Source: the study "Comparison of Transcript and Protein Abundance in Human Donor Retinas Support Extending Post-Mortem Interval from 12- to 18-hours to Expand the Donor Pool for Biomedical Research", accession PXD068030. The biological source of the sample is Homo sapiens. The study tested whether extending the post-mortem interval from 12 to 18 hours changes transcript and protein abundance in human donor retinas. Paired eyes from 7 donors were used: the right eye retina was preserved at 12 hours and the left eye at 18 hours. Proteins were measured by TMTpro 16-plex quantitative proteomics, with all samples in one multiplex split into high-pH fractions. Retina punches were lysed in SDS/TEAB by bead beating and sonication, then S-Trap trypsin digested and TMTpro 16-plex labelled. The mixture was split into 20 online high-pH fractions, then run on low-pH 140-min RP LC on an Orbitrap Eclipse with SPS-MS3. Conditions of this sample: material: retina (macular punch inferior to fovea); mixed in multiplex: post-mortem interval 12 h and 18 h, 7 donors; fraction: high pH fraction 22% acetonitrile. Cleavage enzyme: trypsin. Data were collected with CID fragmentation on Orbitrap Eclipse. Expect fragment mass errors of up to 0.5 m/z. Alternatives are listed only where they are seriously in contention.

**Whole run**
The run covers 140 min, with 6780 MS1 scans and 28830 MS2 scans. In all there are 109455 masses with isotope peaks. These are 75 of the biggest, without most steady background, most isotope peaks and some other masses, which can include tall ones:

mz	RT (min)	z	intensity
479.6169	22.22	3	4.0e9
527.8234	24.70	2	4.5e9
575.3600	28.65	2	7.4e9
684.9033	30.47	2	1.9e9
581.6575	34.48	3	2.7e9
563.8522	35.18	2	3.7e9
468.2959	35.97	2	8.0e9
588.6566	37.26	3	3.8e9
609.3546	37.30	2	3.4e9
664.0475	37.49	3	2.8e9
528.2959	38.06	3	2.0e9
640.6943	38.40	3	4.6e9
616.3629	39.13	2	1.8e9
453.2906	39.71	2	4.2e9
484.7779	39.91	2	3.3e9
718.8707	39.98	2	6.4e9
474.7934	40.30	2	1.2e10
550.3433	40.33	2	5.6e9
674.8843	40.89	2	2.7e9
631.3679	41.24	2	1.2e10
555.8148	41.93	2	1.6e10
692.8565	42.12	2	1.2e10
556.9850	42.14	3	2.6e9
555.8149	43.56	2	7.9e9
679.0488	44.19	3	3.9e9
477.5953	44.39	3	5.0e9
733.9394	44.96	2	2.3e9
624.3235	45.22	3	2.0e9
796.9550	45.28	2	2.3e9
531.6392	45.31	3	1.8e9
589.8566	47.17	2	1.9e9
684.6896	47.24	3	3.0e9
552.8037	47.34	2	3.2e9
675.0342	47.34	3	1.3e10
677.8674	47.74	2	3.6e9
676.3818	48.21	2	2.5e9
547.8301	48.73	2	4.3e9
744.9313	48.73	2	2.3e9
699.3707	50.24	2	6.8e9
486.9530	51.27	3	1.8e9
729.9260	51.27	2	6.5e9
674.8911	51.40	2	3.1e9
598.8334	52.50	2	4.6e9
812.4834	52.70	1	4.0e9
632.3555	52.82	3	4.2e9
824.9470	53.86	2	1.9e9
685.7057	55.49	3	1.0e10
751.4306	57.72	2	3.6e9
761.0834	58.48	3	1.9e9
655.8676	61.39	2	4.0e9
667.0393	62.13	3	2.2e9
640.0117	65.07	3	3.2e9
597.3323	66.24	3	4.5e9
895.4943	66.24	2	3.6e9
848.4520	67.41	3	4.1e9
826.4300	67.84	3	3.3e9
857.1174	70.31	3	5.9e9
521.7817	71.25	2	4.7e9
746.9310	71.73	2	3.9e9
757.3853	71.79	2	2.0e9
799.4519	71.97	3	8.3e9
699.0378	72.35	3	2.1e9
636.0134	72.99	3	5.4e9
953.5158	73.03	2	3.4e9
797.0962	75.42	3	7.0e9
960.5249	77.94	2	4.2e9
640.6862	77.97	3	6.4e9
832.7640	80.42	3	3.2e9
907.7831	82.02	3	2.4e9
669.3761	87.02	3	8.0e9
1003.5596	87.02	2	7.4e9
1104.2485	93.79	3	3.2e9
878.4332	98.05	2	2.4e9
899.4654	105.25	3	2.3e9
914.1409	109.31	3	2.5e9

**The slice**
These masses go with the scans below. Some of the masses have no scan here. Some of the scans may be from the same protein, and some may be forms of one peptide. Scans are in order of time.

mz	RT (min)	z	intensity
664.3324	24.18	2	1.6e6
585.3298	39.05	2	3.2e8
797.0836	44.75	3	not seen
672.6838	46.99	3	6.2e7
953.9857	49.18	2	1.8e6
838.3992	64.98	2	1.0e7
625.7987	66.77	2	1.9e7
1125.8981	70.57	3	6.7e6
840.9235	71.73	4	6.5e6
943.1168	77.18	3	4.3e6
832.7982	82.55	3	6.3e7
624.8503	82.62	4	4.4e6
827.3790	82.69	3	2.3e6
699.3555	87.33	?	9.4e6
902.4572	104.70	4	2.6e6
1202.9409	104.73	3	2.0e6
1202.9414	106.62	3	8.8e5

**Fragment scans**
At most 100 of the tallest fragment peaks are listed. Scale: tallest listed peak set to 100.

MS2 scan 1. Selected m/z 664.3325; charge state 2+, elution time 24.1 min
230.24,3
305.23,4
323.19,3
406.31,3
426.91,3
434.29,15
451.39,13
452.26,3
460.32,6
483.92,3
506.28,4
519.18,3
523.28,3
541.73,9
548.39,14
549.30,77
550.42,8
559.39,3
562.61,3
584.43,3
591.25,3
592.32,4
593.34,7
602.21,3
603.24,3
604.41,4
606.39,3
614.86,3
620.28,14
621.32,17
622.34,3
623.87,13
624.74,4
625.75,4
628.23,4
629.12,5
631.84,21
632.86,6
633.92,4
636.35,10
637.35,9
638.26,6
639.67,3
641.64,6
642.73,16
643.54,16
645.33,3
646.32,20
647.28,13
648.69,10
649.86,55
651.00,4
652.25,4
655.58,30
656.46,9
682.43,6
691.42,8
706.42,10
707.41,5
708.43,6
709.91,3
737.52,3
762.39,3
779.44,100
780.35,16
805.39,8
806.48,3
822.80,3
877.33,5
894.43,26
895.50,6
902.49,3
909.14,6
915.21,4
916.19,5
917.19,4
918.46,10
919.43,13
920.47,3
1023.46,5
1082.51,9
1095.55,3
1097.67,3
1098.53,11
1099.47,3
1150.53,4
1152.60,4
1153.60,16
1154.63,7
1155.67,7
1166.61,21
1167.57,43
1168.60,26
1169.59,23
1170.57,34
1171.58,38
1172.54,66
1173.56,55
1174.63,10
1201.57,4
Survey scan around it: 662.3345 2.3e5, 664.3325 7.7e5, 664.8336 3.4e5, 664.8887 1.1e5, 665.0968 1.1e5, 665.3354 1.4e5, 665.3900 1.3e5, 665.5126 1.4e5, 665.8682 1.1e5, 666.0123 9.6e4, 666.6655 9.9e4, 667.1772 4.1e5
Matches:
* (tmtpro)-EDAANNYAR (99%)
What each peak is: 406.31 [a1]; 434.29 [b1]; 506.28 [y4-NH3]; 523.28 [y4]; 549.30 [b2]; 550.42 [b2 M+1]; 592.32 [a3]; 620.28 [b3 or y5-NH3]; 637.35 [y5]; 655.58 [p-H2O++]; 691.42 [b4]; 708.43 [y6]; 762.39 [y7-NH3]; 779.44 [y7]; 780.35 [y7 M+1]; 805.39 [b5]; 806.48 [b5 M+1]; 894.43 [y8]; 895.50 [y8 M+1]; 902.49 [b6-NH3]; 919.43 [b6]; 920.47 [b6 M+1]; 1082.51 [b7]; 1153.60 [b8]; 1154.63 [b8 M+1]

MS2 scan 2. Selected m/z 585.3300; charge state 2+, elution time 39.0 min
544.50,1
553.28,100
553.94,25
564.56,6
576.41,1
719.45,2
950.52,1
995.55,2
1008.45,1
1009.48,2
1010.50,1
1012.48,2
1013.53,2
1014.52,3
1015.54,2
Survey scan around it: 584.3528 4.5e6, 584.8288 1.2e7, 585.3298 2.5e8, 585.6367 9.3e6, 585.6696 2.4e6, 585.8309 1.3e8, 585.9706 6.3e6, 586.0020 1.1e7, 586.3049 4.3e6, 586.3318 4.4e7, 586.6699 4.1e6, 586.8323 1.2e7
Matches:
* (tmtpro)-TSLLM(ox)ER (80%)
What each peak is: 719.45 [b4]; 995.55 [b6]

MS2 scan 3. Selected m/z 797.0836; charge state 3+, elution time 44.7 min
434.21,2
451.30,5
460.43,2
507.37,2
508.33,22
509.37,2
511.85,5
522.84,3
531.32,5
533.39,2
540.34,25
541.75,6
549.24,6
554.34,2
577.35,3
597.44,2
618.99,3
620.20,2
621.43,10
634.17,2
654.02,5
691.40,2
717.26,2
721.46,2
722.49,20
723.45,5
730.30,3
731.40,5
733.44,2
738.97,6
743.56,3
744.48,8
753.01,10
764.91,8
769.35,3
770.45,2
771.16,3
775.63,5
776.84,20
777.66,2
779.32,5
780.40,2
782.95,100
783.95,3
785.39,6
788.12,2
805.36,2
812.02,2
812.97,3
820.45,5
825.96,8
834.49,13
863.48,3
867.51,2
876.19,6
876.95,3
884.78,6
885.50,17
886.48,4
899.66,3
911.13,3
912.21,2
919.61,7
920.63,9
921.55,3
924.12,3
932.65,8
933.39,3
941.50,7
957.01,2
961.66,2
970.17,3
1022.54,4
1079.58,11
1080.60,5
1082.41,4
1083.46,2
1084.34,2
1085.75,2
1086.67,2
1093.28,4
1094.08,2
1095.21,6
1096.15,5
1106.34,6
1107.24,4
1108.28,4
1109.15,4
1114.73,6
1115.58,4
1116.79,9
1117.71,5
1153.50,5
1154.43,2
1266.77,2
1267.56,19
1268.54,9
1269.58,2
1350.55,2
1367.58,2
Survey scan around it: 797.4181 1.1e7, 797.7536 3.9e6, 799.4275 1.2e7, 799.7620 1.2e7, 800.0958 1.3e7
Against scan 1, this peptide measures about 1061.58 Da heavier. Shared peaks include scan 1's b2, b4, b7 and b8.
Matches:
* (tmtpro)-EDAANNYAR(cit)GHYTIGK(tmtpro) (90%)
What each peak is: 451.30 [y1]; 508.33 [y2]; 509.37 [y2 M+1]; 540.34 [y7++]; 549.24 [b2]; 618.99 [y8++]; 621.43 [y3]; 691.40 [b4]; 722.49 [y4]; 723.45 [y4 M+1]; 753.01 [b11++]; 834.49 [b12++]; 867.51 [y5-H2O]; 885.50 [y5]; 886.48 [y5 M+1]; 941.50 [b14++]; 1022.54 [y6]; 1079.58 [y7]; 1080.60 [y7 M+1]; 1082.41 [b7]; 1083.46 [b7 M+1]; 1153.50 [b8]; 1154.43 [b8 M+1]

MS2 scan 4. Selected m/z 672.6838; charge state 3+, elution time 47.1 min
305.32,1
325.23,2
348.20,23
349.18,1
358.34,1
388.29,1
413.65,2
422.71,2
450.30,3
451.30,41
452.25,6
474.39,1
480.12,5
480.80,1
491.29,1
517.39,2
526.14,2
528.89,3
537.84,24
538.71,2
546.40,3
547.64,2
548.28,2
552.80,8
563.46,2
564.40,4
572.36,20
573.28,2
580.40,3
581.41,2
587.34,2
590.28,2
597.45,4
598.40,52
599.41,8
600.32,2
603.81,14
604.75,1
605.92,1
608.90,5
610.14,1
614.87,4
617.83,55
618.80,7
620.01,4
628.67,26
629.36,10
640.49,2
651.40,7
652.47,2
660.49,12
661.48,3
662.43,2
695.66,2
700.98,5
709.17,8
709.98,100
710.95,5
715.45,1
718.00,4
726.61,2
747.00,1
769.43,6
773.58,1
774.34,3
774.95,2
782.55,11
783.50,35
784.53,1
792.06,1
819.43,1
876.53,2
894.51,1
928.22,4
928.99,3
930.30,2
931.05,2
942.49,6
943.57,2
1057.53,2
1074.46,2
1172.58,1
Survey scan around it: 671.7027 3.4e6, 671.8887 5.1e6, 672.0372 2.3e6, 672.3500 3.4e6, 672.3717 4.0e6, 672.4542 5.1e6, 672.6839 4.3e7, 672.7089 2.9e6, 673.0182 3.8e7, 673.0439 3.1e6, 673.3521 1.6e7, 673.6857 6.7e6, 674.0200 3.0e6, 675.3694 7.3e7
Matches:
* (tmtpro)-VSHSEDDC(cam)LAFK(tmtpro) (99%)
What each peak is: 451.30 [y1]; 452.25 [y1 M+1]; 537.84 [b7++]; 580.40 [y2-H2O]; 598.40 [y2]; 599.41 [y2 M+1]; 617.83 [b8++]; 709.98 [b10++]; 774.34 [b11-H2O++]; 782.55 [y4]; 783.50 [b11++]; 942.49 [y5]; 943.57 [y5 M+1]; 1074.46 [b7]

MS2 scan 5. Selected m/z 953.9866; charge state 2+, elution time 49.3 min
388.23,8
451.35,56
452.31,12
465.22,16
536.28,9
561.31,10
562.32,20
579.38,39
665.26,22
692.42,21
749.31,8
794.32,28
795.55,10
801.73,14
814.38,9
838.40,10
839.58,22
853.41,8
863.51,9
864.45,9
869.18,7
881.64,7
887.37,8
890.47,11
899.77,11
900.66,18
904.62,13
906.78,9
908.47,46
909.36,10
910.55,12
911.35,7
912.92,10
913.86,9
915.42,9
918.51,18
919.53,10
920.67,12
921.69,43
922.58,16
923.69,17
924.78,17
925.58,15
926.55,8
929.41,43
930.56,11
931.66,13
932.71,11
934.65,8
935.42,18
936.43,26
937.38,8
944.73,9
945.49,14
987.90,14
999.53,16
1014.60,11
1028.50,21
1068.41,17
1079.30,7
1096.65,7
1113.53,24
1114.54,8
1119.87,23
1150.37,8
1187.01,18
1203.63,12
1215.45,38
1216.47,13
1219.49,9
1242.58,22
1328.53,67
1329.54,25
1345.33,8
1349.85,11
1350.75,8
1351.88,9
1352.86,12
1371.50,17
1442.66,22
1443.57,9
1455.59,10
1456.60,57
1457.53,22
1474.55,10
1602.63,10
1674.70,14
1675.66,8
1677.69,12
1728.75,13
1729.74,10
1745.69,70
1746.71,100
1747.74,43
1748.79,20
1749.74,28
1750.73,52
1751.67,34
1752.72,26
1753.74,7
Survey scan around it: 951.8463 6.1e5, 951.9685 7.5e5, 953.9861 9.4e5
Matches:
* (tmtpro)-C(cam)AEENC(cam)FIQK(tmtpro) (99%)
What each peak is: 451.35 [y1]; 452.31 [y1 M+1]; 465.22 [b1]; 536.28 [b2]; 561.31 [y2-H2O]; 562.32 [y2-NH3]; 579.38 [y2]; 665.26 [b3]; 692.42 [y3]; 794.32 [b4]; 839.58 [y4]; 908.47 [b5]; 909.36 [b5 M+1]; 999.53 [y5]; 1068.41 [b6]; 1096.65 [y6-NH3]; 1113.53 [y6]; 1114.54 [y6 M+1]; 1215.45 [b7]; 1216.47 [b7 M+1]; 1242.58 [y7]; 1328.53 [b8]; 1329.54 [b8 M+1]; 1371.50 [y8]; 1442.66 [y9]; 1443.57 [y9 M+1]; 1456.60 [b9]; 1457.53 [b9 M+1]

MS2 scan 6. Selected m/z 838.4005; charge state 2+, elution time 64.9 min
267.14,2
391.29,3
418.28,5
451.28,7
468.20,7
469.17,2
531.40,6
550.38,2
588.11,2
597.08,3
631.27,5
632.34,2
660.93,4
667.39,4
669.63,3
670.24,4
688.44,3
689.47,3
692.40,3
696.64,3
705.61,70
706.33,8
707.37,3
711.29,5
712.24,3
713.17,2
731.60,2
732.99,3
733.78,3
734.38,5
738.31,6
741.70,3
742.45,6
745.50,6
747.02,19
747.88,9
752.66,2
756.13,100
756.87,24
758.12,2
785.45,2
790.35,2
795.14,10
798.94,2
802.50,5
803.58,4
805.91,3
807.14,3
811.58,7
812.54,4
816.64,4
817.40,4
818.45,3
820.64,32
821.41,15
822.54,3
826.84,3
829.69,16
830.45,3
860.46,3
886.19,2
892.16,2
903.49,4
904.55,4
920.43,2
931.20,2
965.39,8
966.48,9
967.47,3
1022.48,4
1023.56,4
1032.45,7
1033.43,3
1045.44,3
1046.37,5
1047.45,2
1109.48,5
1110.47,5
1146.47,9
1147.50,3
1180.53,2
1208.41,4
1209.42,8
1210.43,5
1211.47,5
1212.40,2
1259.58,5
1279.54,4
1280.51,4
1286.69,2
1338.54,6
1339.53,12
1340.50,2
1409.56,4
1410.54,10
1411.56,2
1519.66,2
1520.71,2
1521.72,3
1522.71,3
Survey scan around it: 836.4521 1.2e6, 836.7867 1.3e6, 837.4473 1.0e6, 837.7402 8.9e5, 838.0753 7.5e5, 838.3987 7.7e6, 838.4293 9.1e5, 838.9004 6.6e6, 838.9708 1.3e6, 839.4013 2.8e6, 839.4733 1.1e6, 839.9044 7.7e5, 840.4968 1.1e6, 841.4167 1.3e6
Matches:
* (tmtpro)-YYGGGYGSTQATF (90%)
What each peak is: 267.14 [y2]; 468.20 [b1]; 469.17 [b1 M+1]; 631.27 [b2]; 632.34 [b2 M+1]; 670.24 [b3-H2O]; 688.44 [b3]; 711.29 [y7]; 712.24 [y7 M+1]; 965.39 [b6]; 1022.48 [b7]; 1045.44 [y11]; 1109.48 [b8]; 1208.41 [y12]; 1338.54 [b10]; 1409.56 [b11]

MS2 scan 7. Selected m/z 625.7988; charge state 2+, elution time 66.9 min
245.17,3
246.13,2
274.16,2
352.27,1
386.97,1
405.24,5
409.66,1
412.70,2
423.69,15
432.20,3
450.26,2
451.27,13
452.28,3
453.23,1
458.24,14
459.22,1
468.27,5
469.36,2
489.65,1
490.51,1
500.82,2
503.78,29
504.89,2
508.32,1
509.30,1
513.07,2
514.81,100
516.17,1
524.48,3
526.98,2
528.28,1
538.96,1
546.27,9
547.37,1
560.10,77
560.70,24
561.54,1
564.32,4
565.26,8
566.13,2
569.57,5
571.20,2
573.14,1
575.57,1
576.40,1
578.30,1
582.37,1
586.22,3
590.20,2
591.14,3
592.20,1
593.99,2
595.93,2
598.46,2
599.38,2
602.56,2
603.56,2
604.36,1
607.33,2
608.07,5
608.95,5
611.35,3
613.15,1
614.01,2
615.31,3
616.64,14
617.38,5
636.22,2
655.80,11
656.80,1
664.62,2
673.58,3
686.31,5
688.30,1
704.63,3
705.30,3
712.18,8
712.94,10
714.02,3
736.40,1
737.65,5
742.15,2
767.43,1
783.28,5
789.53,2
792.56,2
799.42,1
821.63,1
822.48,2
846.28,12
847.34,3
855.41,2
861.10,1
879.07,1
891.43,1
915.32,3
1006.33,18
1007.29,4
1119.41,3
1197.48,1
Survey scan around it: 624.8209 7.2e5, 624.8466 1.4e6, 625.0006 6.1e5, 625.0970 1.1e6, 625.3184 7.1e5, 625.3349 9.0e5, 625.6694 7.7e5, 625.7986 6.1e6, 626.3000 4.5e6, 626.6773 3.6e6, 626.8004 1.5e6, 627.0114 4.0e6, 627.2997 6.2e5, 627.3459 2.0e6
Matches:
* (tmtpro)-YM(ox)AC(cam)C(cam)LL (90%)
What each peak is: 245.17 [y2]; 405.24 [y3]; 468.27 [b1]; 469.36 [b1 M+1]; 565.26 [y4]; 566.13 [y4 M+1]; 615.31 [b2]; 616.64 [p-H2O++]; 686.31 [b3]; 783.28 [y6]; 846.28 [b4]; 847.34 [b4 M+1]; 1006.33 [b5]; 1007.29 [b5 M+1]; 1119.41 [b6]

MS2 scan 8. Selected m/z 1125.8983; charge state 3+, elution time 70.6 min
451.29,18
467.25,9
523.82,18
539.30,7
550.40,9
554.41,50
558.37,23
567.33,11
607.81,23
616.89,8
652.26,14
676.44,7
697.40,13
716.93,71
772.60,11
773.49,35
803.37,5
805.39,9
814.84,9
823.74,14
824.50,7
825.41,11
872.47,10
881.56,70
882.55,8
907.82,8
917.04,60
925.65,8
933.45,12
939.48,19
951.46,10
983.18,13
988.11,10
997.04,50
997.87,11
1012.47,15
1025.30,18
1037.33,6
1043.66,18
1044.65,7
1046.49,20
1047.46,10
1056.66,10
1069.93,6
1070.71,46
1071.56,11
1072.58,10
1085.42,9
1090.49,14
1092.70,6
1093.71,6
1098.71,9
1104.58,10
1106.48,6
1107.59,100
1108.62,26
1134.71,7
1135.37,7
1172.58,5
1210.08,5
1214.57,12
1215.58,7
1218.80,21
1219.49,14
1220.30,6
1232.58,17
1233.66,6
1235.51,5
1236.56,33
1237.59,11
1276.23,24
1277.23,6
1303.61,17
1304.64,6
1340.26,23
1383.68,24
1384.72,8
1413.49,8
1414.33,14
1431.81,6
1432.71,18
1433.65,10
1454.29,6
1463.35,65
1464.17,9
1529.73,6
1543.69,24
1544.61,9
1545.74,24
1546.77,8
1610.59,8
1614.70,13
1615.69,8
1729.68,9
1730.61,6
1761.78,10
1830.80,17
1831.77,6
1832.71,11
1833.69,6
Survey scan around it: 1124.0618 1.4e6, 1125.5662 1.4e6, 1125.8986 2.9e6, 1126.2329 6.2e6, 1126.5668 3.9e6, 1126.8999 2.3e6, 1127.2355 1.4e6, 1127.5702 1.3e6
Matches:
* (tmtpro)-AYHEQLSVAEITN(deam)AC(cam)FEPANQM(ox)VK(tmtpro) (95%)
What each peak is: 451.29 [y1]; 467.25 [b5++]; 523.82 [b6++]; 539.30 [b2]; 550.40 [y2]; 554.41 [y7++]; 567.33 [b7++]; 616.89 [b8++]; 652.26 [b9++]; 676.44 [b3]; 697.40 [y3]; 716.93 [b10++]; 773.49 [b11++]; 805.39 [b4]; 814.84 [b12-H2O++]; 825.41 [y4]; 872.47 [b13-H2O++]; 881.56 [b13++]; 917.04 [b14++]; 933.45 [b5]; 939.48 [y5]; 988.11 [b15-H2O++]; 997.04 [b15++]; 1046.49 [b6]; 1047.46 [b6 M+1]; 1070.71 [b16++]; 1107.59 [y7]; 1108.62 [y7 M+1]; 1210.08 [b19-H2O++]; 1214.57 [b8-H2O]; 1219.49 [b19++ or y8-NH3]; 1232.58 [b8]; 1233.66 [b8 M+1]; 1236.56 [y8]; 1237.59 [y8 M+1]; 1276.23 [b20++]; 1303.61 [b9]; 1304.64 [b9 M+1]; 1340.26 [b21++]; 1383.68 [y9]; 1384.72 [y9 M+1]; 1413.49 [b22++]; 1432.71 [b10]; 1433.65 [b10 M+1]; 1454.29 [b23-H2O++]; 1463.35 [b23++]; 1543.69 [y10]; 1544.61 [y10 M+1]; 1545.74 [b11]; 1546.77 [b11 M+1]; 1614.70 [y11]; 1615.69 [y11 M+1]; 1729.68 [y12]; 1730.61 [y12 M+1]; 1761.78 [b13]; 1830.80 [y13]; 1831.77 [y13 M+1]

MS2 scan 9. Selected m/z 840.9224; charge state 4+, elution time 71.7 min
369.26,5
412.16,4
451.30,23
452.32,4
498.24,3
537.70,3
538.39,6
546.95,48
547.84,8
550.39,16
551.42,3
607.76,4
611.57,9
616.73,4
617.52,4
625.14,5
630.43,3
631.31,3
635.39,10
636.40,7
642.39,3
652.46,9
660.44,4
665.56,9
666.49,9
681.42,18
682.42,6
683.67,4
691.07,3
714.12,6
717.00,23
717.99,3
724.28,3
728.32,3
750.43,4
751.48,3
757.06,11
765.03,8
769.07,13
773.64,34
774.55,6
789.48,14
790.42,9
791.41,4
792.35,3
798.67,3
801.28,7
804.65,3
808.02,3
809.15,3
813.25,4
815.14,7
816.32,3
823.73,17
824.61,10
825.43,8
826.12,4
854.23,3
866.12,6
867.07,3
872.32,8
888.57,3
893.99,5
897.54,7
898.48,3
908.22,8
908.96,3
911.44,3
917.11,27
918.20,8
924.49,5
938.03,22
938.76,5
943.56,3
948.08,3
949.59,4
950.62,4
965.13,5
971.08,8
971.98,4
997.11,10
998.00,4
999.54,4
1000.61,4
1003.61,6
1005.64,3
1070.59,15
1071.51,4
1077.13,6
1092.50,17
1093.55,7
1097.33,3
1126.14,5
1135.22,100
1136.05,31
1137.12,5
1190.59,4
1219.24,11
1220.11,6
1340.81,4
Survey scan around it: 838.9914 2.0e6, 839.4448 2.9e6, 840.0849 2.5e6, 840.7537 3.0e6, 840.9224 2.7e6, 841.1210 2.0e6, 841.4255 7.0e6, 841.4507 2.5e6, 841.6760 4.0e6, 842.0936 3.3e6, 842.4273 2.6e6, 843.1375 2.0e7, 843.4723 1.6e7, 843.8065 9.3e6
Compared with scan 8, the neutral mass is about 15.01 Da lighter. The peaks in common include that scan's b9++, b10++, b11++, b14++, b15++, b16++, y1 and y2. Moved by the same mass, divided by the ion's charge: that scan's y5 to 924.49, y7 to 1092.50, y7++ to 546.95.
Matches:
* (tmtpro)-AYHEQLSVAEITN(deam)AC(cam)FEPAN(deam)QMVK(tmtpro) (80%)
* (tmtpro)-AYHEQLSVAEITN(deam)AC(cam)FEPANQ(deam)MVK(tmtpro) (5%)
These differ only in where the modification sits.
What each peak is, taking the likeliest candidate: 451.30 [y1]; 452.32 [y1 M+1]; 546.95 [y7++]; 550.39 [y2]; 551.42 [y2 M+1]; 611.57 [y8++]; 652.46 [b9++]; 681.42 [y3]; 682.42 [y3 M+1]; 717.00 [b10++]; 773.64 [b11++]; 823.73 [b12++]; 908.22 [b14-H2O++ or y13++]; 917.11 [b14++]; 924.49 [y5]; 997.11 [b15++]; 1070.59 [b16++]; 1092.50 [y7]; 1093.55 [y7 M+1]; 1135.22 [b17++]; 1219.24 [b19++]

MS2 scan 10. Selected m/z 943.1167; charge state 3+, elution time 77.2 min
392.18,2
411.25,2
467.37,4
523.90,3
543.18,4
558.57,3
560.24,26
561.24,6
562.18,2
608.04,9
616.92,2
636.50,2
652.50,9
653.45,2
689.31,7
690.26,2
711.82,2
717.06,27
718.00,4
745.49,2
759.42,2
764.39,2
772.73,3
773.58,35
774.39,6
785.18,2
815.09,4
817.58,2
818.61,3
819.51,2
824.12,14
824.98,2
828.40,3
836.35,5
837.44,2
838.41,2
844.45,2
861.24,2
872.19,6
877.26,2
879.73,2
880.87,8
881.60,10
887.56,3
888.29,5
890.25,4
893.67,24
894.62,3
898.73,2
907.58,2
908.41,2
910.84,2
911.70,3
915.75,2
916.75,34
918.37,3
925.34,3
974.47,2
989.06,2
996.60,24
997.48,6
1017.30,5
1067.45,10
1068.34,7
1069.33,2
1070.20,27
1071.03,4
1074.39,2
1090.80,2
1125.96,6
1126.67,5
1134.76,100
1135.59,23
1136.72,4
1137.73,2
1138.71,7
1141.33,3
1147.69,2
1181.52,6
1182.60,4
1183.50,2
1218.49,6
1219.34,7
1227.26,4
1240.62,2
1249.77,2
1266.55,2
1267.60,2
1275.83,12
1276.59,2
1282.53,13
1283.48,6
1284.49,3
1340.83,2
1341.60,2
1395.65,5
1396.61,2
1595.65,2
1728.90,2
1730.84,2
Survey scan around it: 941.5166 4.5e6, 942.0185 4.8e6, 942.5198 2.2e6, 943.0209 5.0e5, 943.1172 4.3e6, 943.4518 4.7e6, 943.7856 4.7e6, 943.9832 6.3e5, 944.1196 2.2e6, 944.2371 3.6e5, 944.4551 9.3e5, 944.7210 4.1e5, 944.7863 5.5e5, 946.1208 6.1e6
Relative to scan 8, this peptide measures about 548.34 Da lighter. The peaks in common include scan 8's b6++, b8++, b9++, b10++, b11++, b14++, b15++ and b20++. Moved by the same mass: that scan's y12 to 1181.52 (y10 here), y13 to 1282.53 (y11 here).
Matches:
* (tmtpro)-AYHEQLSVAEITNAC(cam)FEPANQM (99%)
What each peak is: 392.18 [y3]; 467.37 [b5++]; 523.90 [b6++]; 560.24 [y5]; 561.24 [y5 M+1]; 608.04 [b8-H2O++]; 616.92 [b8++]; 652.50 [b9++]; 689.31 [y6]; 690.26 [y6 M+1]; 717.06 [b10++]; 773.58 [b11++]; 824.12 [b12++]; 836.35 [y7]; 837.44 [y7 M+1]; 880.87 [b13++]; 916.75 [b14++]; 996.60 [b15++]; 1067.45 [y9]; 1068.34 [y9 M+1]; 1070.20 [b16++]; 1134.76 [b17++]; 1181.52 [y10]; 1182.60 [y10 M+1]; 1275.83 [b20++]; 1282.53 [y11]; 1283.48 [y11 M+1]; 1395.65 [y12]; 1396.61 [y12 M+1]; 1595.65 [y14]

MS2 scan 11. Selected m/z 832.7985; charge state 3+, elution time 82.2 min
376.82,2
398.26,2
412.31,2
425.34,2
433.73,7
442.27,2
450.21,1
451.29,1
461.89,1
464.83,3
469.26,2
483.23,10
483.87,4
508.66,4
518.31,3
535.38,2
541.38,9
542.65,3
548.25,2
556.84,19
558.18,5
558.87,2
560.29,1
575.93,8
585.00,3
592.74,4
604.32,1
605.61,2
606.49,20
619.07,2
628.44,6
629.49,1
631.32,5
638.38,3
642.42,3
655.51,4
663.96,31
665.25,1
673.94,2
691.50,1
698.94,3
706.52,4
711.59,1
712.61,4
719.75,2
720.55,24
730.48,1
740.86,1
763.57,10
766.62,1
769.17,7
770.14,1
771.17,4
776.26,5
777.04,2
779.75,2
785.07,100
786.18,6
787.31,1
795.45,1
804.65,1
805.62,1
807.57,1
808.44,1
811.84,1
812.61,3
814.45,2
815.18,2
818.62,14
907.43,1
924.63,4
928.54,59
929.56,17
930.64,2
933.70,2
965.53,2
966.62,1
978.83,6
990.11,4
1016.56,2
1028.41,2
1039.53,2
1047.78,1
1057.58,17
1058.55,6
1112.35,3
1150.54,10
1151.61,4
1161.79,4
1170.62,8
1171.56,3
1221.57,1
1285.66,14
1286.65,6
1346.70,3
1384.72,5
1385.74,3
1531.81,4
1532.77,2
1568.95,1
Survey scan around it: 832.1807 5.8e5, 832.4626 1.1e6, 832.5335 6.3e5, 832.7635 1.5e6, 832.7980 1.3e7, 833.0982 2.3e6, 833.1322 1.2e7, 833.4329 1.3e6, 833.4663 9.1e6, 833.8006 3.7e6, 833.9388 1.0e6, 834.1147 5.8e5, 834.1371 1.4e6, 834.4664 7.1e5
Matches:
* (tmtpro)-HVPR(cit)AVFVDLEPTVIDEVR (90%)
What each peak is: 433.73 [b5++]; 442.27 [b1]; 464.83 [y8++]; 483.23 [b6++]; 518.31 [y4]; 541.38 [b2]; 556.84 [b7++]; 606.49 [b8++]; 631.32 [y5]; 638.38 [b3]; 663.96 [b9++]; 720.55 [b10++]; 785.07 [b11++]; 814.45 [y7-NH3]; 928.54 [y8]; 929.56 [y8 M+1]; 933.70 [b14++]; 990.11 [b15++]; 1057.58 [y9]; 1058.55 [y9 M+1]; 1112.35 [b17++]; 1161.79 [b18++]; 1170.62 [y10]; 1171.56 [y10 M+1]; 1285.66 [y11]; 1286.65 [y11 M+1]; 1384.72 [y12]; 1385.74 [y12 M+1]; 1531.81 [y13]; 1532.77 [y13 M+1]

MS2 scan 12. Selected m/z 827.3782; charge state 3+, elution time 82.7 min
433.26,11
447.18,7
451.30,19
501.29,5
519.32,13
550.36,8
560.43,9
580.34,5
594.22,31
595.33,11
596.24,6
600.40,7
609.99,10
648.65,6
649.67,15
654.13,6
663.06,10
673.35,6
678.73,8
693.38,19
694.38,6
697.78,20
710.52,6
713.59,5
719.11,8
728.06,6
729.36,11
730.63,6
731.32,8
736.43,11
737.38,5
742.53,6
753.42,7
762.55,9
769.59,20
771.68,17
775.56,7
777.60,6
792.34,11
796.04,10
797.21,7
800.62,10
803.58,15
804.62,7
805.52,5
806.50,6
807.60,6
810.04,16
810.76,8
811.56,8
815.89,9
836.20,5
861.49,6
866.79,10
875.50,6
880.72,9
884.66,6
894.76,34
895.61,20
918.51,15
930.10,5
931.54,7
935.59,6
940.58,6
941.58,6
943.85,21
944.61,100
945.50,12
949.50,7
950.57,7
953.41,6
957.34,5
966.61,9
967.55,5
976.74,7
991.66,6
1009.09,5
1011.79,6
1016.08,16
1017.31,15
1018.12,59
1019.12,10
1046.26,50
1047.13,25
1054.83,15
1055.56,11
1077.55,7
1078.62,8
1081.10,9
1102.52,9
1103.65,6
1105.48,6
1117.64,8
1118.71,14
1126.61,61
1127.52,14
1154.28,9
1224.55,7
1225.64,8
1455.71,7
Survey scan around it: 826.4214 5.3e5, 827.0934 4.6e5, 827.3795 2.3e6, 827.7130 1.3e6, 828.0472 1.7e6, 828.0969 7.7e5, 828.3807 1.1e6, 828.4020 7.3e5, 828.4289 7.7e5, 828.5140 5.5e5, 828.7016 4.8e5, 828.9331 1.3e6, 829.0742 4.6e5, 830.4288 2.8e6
Matches:
* (tmtpro)-QC(cam)QDLGAFTESM(ox)VVFGC(cam)PN (90%)
What each peak is: 433.26 [b1]; 447.18 [y4]; 594.22 [y5]; 595.33 [y5 M+1]; 693.38 [y6 or a3]; 728.06 [b10++]; 762.55 [b11-H2O++]; 771.68 [b11++]; 792.34 [y7]; 894.76 [b13++]; 931.54 [b5-H2O]; 943.85 [b14++]; 949.50 [b5]; 1046.26 [b16++]; 1077.55 [b7]; 1224.55 [b8]

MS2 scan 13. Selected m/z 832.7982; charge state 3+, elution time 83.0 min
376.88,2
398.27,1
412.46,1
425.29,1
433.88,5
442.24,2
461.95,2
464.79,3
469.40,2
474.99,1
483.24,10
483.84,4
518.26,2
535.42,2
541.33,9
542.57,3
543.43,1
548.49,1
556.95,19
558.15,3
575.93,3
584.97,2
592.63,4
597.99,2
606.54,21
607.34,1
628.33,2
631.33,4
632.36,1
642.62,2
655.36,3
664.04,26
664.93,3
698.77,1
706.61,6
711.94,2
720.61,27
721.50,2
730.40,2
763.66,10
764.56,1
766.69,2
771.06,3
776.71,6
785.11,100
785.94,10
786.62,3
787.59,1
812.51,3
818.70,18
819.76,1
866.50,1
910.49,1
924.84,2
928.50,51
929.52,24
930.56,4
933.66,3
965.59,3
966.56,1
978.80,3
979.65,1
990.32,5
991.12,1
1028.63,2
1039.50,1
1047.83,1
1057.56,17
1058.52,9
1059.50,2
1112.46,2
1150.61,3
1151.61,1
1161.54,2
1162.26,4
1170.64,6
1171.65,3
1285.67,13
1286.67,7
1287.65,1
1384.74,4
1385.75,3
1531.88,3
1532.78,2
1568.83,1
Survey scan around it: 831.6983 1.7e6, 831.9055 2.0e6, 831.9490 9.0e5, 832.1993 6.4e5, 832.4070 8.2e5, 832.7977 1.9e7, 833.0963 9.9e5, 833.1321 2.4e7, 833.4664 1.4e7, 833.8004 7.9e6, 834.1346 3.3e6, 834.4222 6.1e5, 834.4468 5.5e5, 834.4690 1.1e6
The same precursor as scan 11. Shared peaks include scan 11's y5, y8, y8++, y9, y10, y11, y12 and y13.
Matches:
* (tmtpro)-HVPR(cit)AVFVDLEPTVIDEVR (90%)
What each peak is: 433.88 [b5++]; 442.24 [b1]; 464.79 [y8++]; 483.24 [b6++]; 518.26 [y4]; 541.33 [b2]; 556.95 [b7++]; 606.54 [b8++]; 631.33 [y5]; 632.36 [y5 M+1]; 664.04 [b9++]; 720.61 [b10++]; 766.69 [y13++]; 785.11 [b11++]; 928.50 [y8]; 929.52 [y8 M+1]; 933.66 [b14++]; 965.59 [b6]; 966.56 [b6 M+1]; 978.80 [y17++]; 990.32 [b15++]; 1057.56 [y9]; 1058.52 [y9 M+1]; 1170.64 [y10]; 1171.65 [y10 M+1]; 1285.67 [y11]; 1286.67 [y11 M+1]; 1384.74 [y12]; 1385.75 [y12 M+1]; 1531.88 [y13]; 1532.78 [y13 M+1]

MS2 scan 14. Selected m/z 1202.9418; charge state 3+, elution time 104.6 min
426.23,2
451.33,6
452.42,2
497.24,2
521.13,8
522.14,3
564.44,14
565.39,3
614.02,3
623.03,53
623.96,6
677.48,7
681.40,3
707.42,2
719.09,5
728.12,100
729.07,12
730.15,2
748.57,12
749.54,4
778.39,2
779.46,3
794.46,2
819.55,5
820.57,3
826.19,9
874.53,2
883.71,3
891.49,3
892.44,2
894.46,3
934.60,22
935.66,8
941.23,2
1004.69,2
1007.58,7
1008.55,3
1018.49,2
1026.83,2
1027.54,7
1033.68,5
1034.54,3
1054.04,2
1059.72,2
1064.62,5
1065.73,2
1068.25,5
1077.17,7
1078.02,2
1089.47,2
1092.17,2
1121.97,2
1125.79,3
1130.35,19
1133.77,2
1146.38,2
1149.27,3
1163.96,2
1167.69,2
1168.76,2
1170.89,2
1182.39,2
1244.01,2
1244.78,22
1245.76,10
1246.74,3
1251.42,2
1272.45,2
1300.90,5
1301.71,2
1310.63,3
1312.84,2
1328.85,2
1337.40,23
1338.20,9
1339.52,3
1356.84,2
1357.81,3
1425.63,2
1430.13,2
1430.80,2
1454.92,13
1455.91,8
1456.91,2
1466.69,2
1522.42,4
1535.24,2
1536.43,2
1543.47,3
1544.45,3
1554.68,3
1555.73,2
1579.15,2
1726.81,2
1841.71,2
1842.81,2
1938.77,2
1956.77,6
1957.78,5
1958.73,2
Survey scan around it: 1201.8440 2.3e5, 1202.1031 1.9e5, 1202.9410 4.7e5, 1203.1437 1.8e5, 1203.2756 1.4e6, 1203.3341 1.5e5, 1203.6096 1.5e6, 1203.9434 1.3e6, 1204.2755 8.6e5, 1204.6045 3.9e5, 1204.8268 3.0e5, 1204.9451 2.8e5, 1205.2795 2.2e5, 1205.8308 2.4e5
Matches:
* (tmtpro)-TMLEDLGMDDEGDDDPVPLPNVN(deam)AAILK(tmtpro) (95%)
What each peak is: 451.33 [y1]; 452.42 [y1 M+1]; 564.44 [y2]; 565.39 [y2 M+1]; 623.03 [y9++]; 677.48 [y3]; 728.12 [y11++]; 748.57 [y4]; 749.54 [y4 M+1]; 779.46 [b4]; 819.55 [y5]; 820.57 [y5 M+1]; 826.19 [y13++]; 883.71 [y14++]; 894.46 [b5]; 934.60 [y6]; 935.66 [y6 M+1]; 1007.58 [b6]; 1008.55 [b6 M+1]; 1033.68 [y7]; 1034.54 [y7 M+1]; 1064.62 [b7]; 1065.73 [b7 M+1]; 1077.17 [b17++]; 1149.27 [y19++]; 1244.78 [y9]; 1245.76 [y9 M+1]; 1300.90 [y22++]; 1310.63 [b9]; 1337.40 [b22++]; 1357.81 [y10]; 1430.13 [b24++]; 1454.92 [y11]; 1455.91 [y11 M+1]; 1522.42 [b26++]; 1554.68 [b11]; 1555.73 [b11 M+1]; 1726.81 [b13]; 1956.77 [b15]; 1957.78 [b15 M+1]

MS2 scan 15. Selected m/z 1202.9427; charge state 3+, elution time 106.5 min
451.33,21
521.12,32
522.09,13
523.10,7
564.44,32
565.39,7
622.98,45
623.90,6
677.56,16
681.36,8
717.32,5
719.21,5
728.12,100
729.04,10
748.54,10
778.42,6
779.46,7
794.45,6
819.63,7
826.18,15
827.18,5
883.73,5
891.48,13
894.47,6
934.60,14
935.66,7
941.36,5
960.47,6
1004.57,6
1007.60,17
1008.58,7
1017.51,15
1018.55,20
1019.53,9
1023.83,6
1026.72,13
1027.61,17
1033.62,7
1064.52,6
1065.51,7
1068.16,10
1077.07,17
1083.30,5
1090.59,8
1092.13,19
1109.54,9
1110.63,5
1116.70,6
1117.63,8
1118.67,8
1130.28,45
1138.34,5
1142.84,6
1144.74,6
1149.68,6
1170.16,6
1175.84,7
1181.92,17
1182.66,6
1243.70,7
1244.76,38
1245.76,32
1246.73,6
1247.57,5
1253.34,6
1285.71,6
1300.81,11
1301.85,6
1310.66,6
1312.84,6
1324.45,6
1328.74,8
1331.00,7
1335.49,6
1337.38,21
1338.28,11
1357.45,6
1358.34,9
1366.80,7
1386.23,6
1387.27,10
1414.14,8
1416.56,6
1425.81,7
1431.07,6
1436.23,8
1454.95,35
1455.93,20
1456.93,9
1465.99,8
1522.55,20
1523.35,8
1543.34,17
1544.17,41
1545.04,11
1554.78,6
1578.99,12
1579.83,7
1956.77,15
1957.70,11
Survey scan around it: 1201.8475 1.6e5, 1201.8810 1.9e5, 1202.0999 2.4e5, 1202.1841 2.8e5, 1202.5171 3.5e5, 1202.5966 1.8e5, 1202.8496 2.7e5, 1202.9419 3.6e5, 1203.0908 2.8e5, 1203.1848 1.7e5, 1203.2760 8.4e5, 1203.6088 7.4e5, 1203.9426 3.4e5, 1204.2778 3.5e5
Same precursor as scan 14, but 2 min later. Shared peaks include that scan's y7, y9, y9++, y11, y11++, y13++, y14++ and y22++.
Matches:
* (tmtpro)-TMLEDLGMDDEGDDDPVPLPNVN(deam)AAILK(tmtpro) (98%)
What each peak is: 451.33 [y1]; 564.44 [y2]; 565.39 [y2 M+1]; 622.98 [y9++]; 677.56 [y3]; 728.12 [y11++]; 748.54 [y4]; 779.46 [b4]; 819.63 [y5]; 826.18 [y13++]; 883.73 [y14++]; 894.47 [b5]; 934.60 [y6]; 935.66 [y6 M+1]; 1007.60 [b6]; 1008.58 [b6 M+1]; 1033.62 [y7]; 1064.52 [b7]; 1068.16 [b17-H2O++]; 1077.07 [b17++]; 1181.92 [b19++]; 1244.76 [y9]; 1245.76 [y9 M+1]; 1300.81 [y22++]; 1310.66 [b9]; 1337.38 [b22++]; 1425.81 [b10]; 1454.95 [y11]; 1455.93 [y11 M+1]; 1465.99 [b25++]; 1522.55 [b26++]; 1554.78 [b11]; 1578.99 [b27++]; 1956.77 [b15]; 1957.70 [b15 M+1]

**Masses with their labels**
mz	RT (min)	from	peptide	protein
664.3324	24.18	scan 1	(tmtpro)-EDAANNYAR	TUBA1A (or a close relative)
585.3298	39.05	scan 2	(tmtpro)-TSLLM(ox)ER (uncertain)	TUBA1A (or a close relative), if the peptide is right
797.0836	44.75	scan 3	(tmtpro)-EDAANNYAR(cit)GHYTIGK(tmtpro)	TUBA1A (or a close relative)
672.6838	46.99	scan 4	(tmtpro)-VSHSEDDC(cam)LAFK(tmtpro)	C3
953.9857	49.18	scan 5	(tmtpro)-C(cam)AEENC(cam)FIQK(tmtpro)	C3
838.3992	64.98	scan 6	(tmtpro)-YYGGGYGSTQATF	C3
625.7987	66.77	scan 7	(tmtpro)-YM(ox)AC(cam)C(cam)LL	TUBA1A (or a close relative)
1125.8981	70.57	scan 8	(tmtpro)-AYHEQLSVAEITN(deam)AC(cam)FEPANQM(ox)VK(tmtpro)	TUBA1A (or a close relative)
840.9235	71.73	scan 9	(tmtpro)-AYHEQLSVAEITN(deam)AC(cam)FEPAN(deam)QMVK(tmtpro) (site uncertain)	TUBA1A (or a close relative)
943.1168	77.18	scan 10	(tmtpro)-AYHEQLSVAEITNAC(cam)FEPANQM	TUBA1A (or a close relative)
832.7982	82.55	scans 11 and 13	(tmtpro)-HVPR(cit)AVFVDLEPTVIDEVR	TUBA1A (or a close relative)
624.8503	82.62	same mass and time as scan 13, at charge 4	(tmtpro)-HVPR(cit)AVFVDLEPTVIDEVR	TUBA1A (or a close relative)
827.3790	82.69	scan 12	(tmtpro)-QC(cam)QDLGAFTESM(ox)VVFGC(cam)PN	C3
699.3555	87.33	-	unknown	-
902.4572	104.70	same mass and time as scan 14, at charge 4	(tmtpro)-TMLEDLGMDDEGDDDPVPLPNVN(deam)AAILK(tmtpro)	SKP1
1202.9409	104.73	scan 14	(tmtpro)-TMLEDLGMDDEGDDDPVPLPNVN(deam)AAILK(tmtpro)	SKP1
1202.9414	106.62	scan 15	(tmtpro)-TMLEDLGMDDEGDDDPVPLPNVN(deam)AAILK(tmtpro)	SKP1

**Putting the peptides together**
- Scans 1, 3, 7, 8, 9, 10, 11 and 13: 6 peptides of Tubulin alpha-1A chain (TUBA1A, Q71U36). These scans cover residues 61-79, 97-112, 281-304 and 312-318 of its 451 residues. Each could also come from a close relative. Scan 2 may belong here too.
- Scans 4, 5, 6 and 12: 4 peptides of Complement C3 (C3, P01024). These scans cover residues 1261-1273, 1451-1462, 1513-1522 and 1645-1663 of its 1663 residues.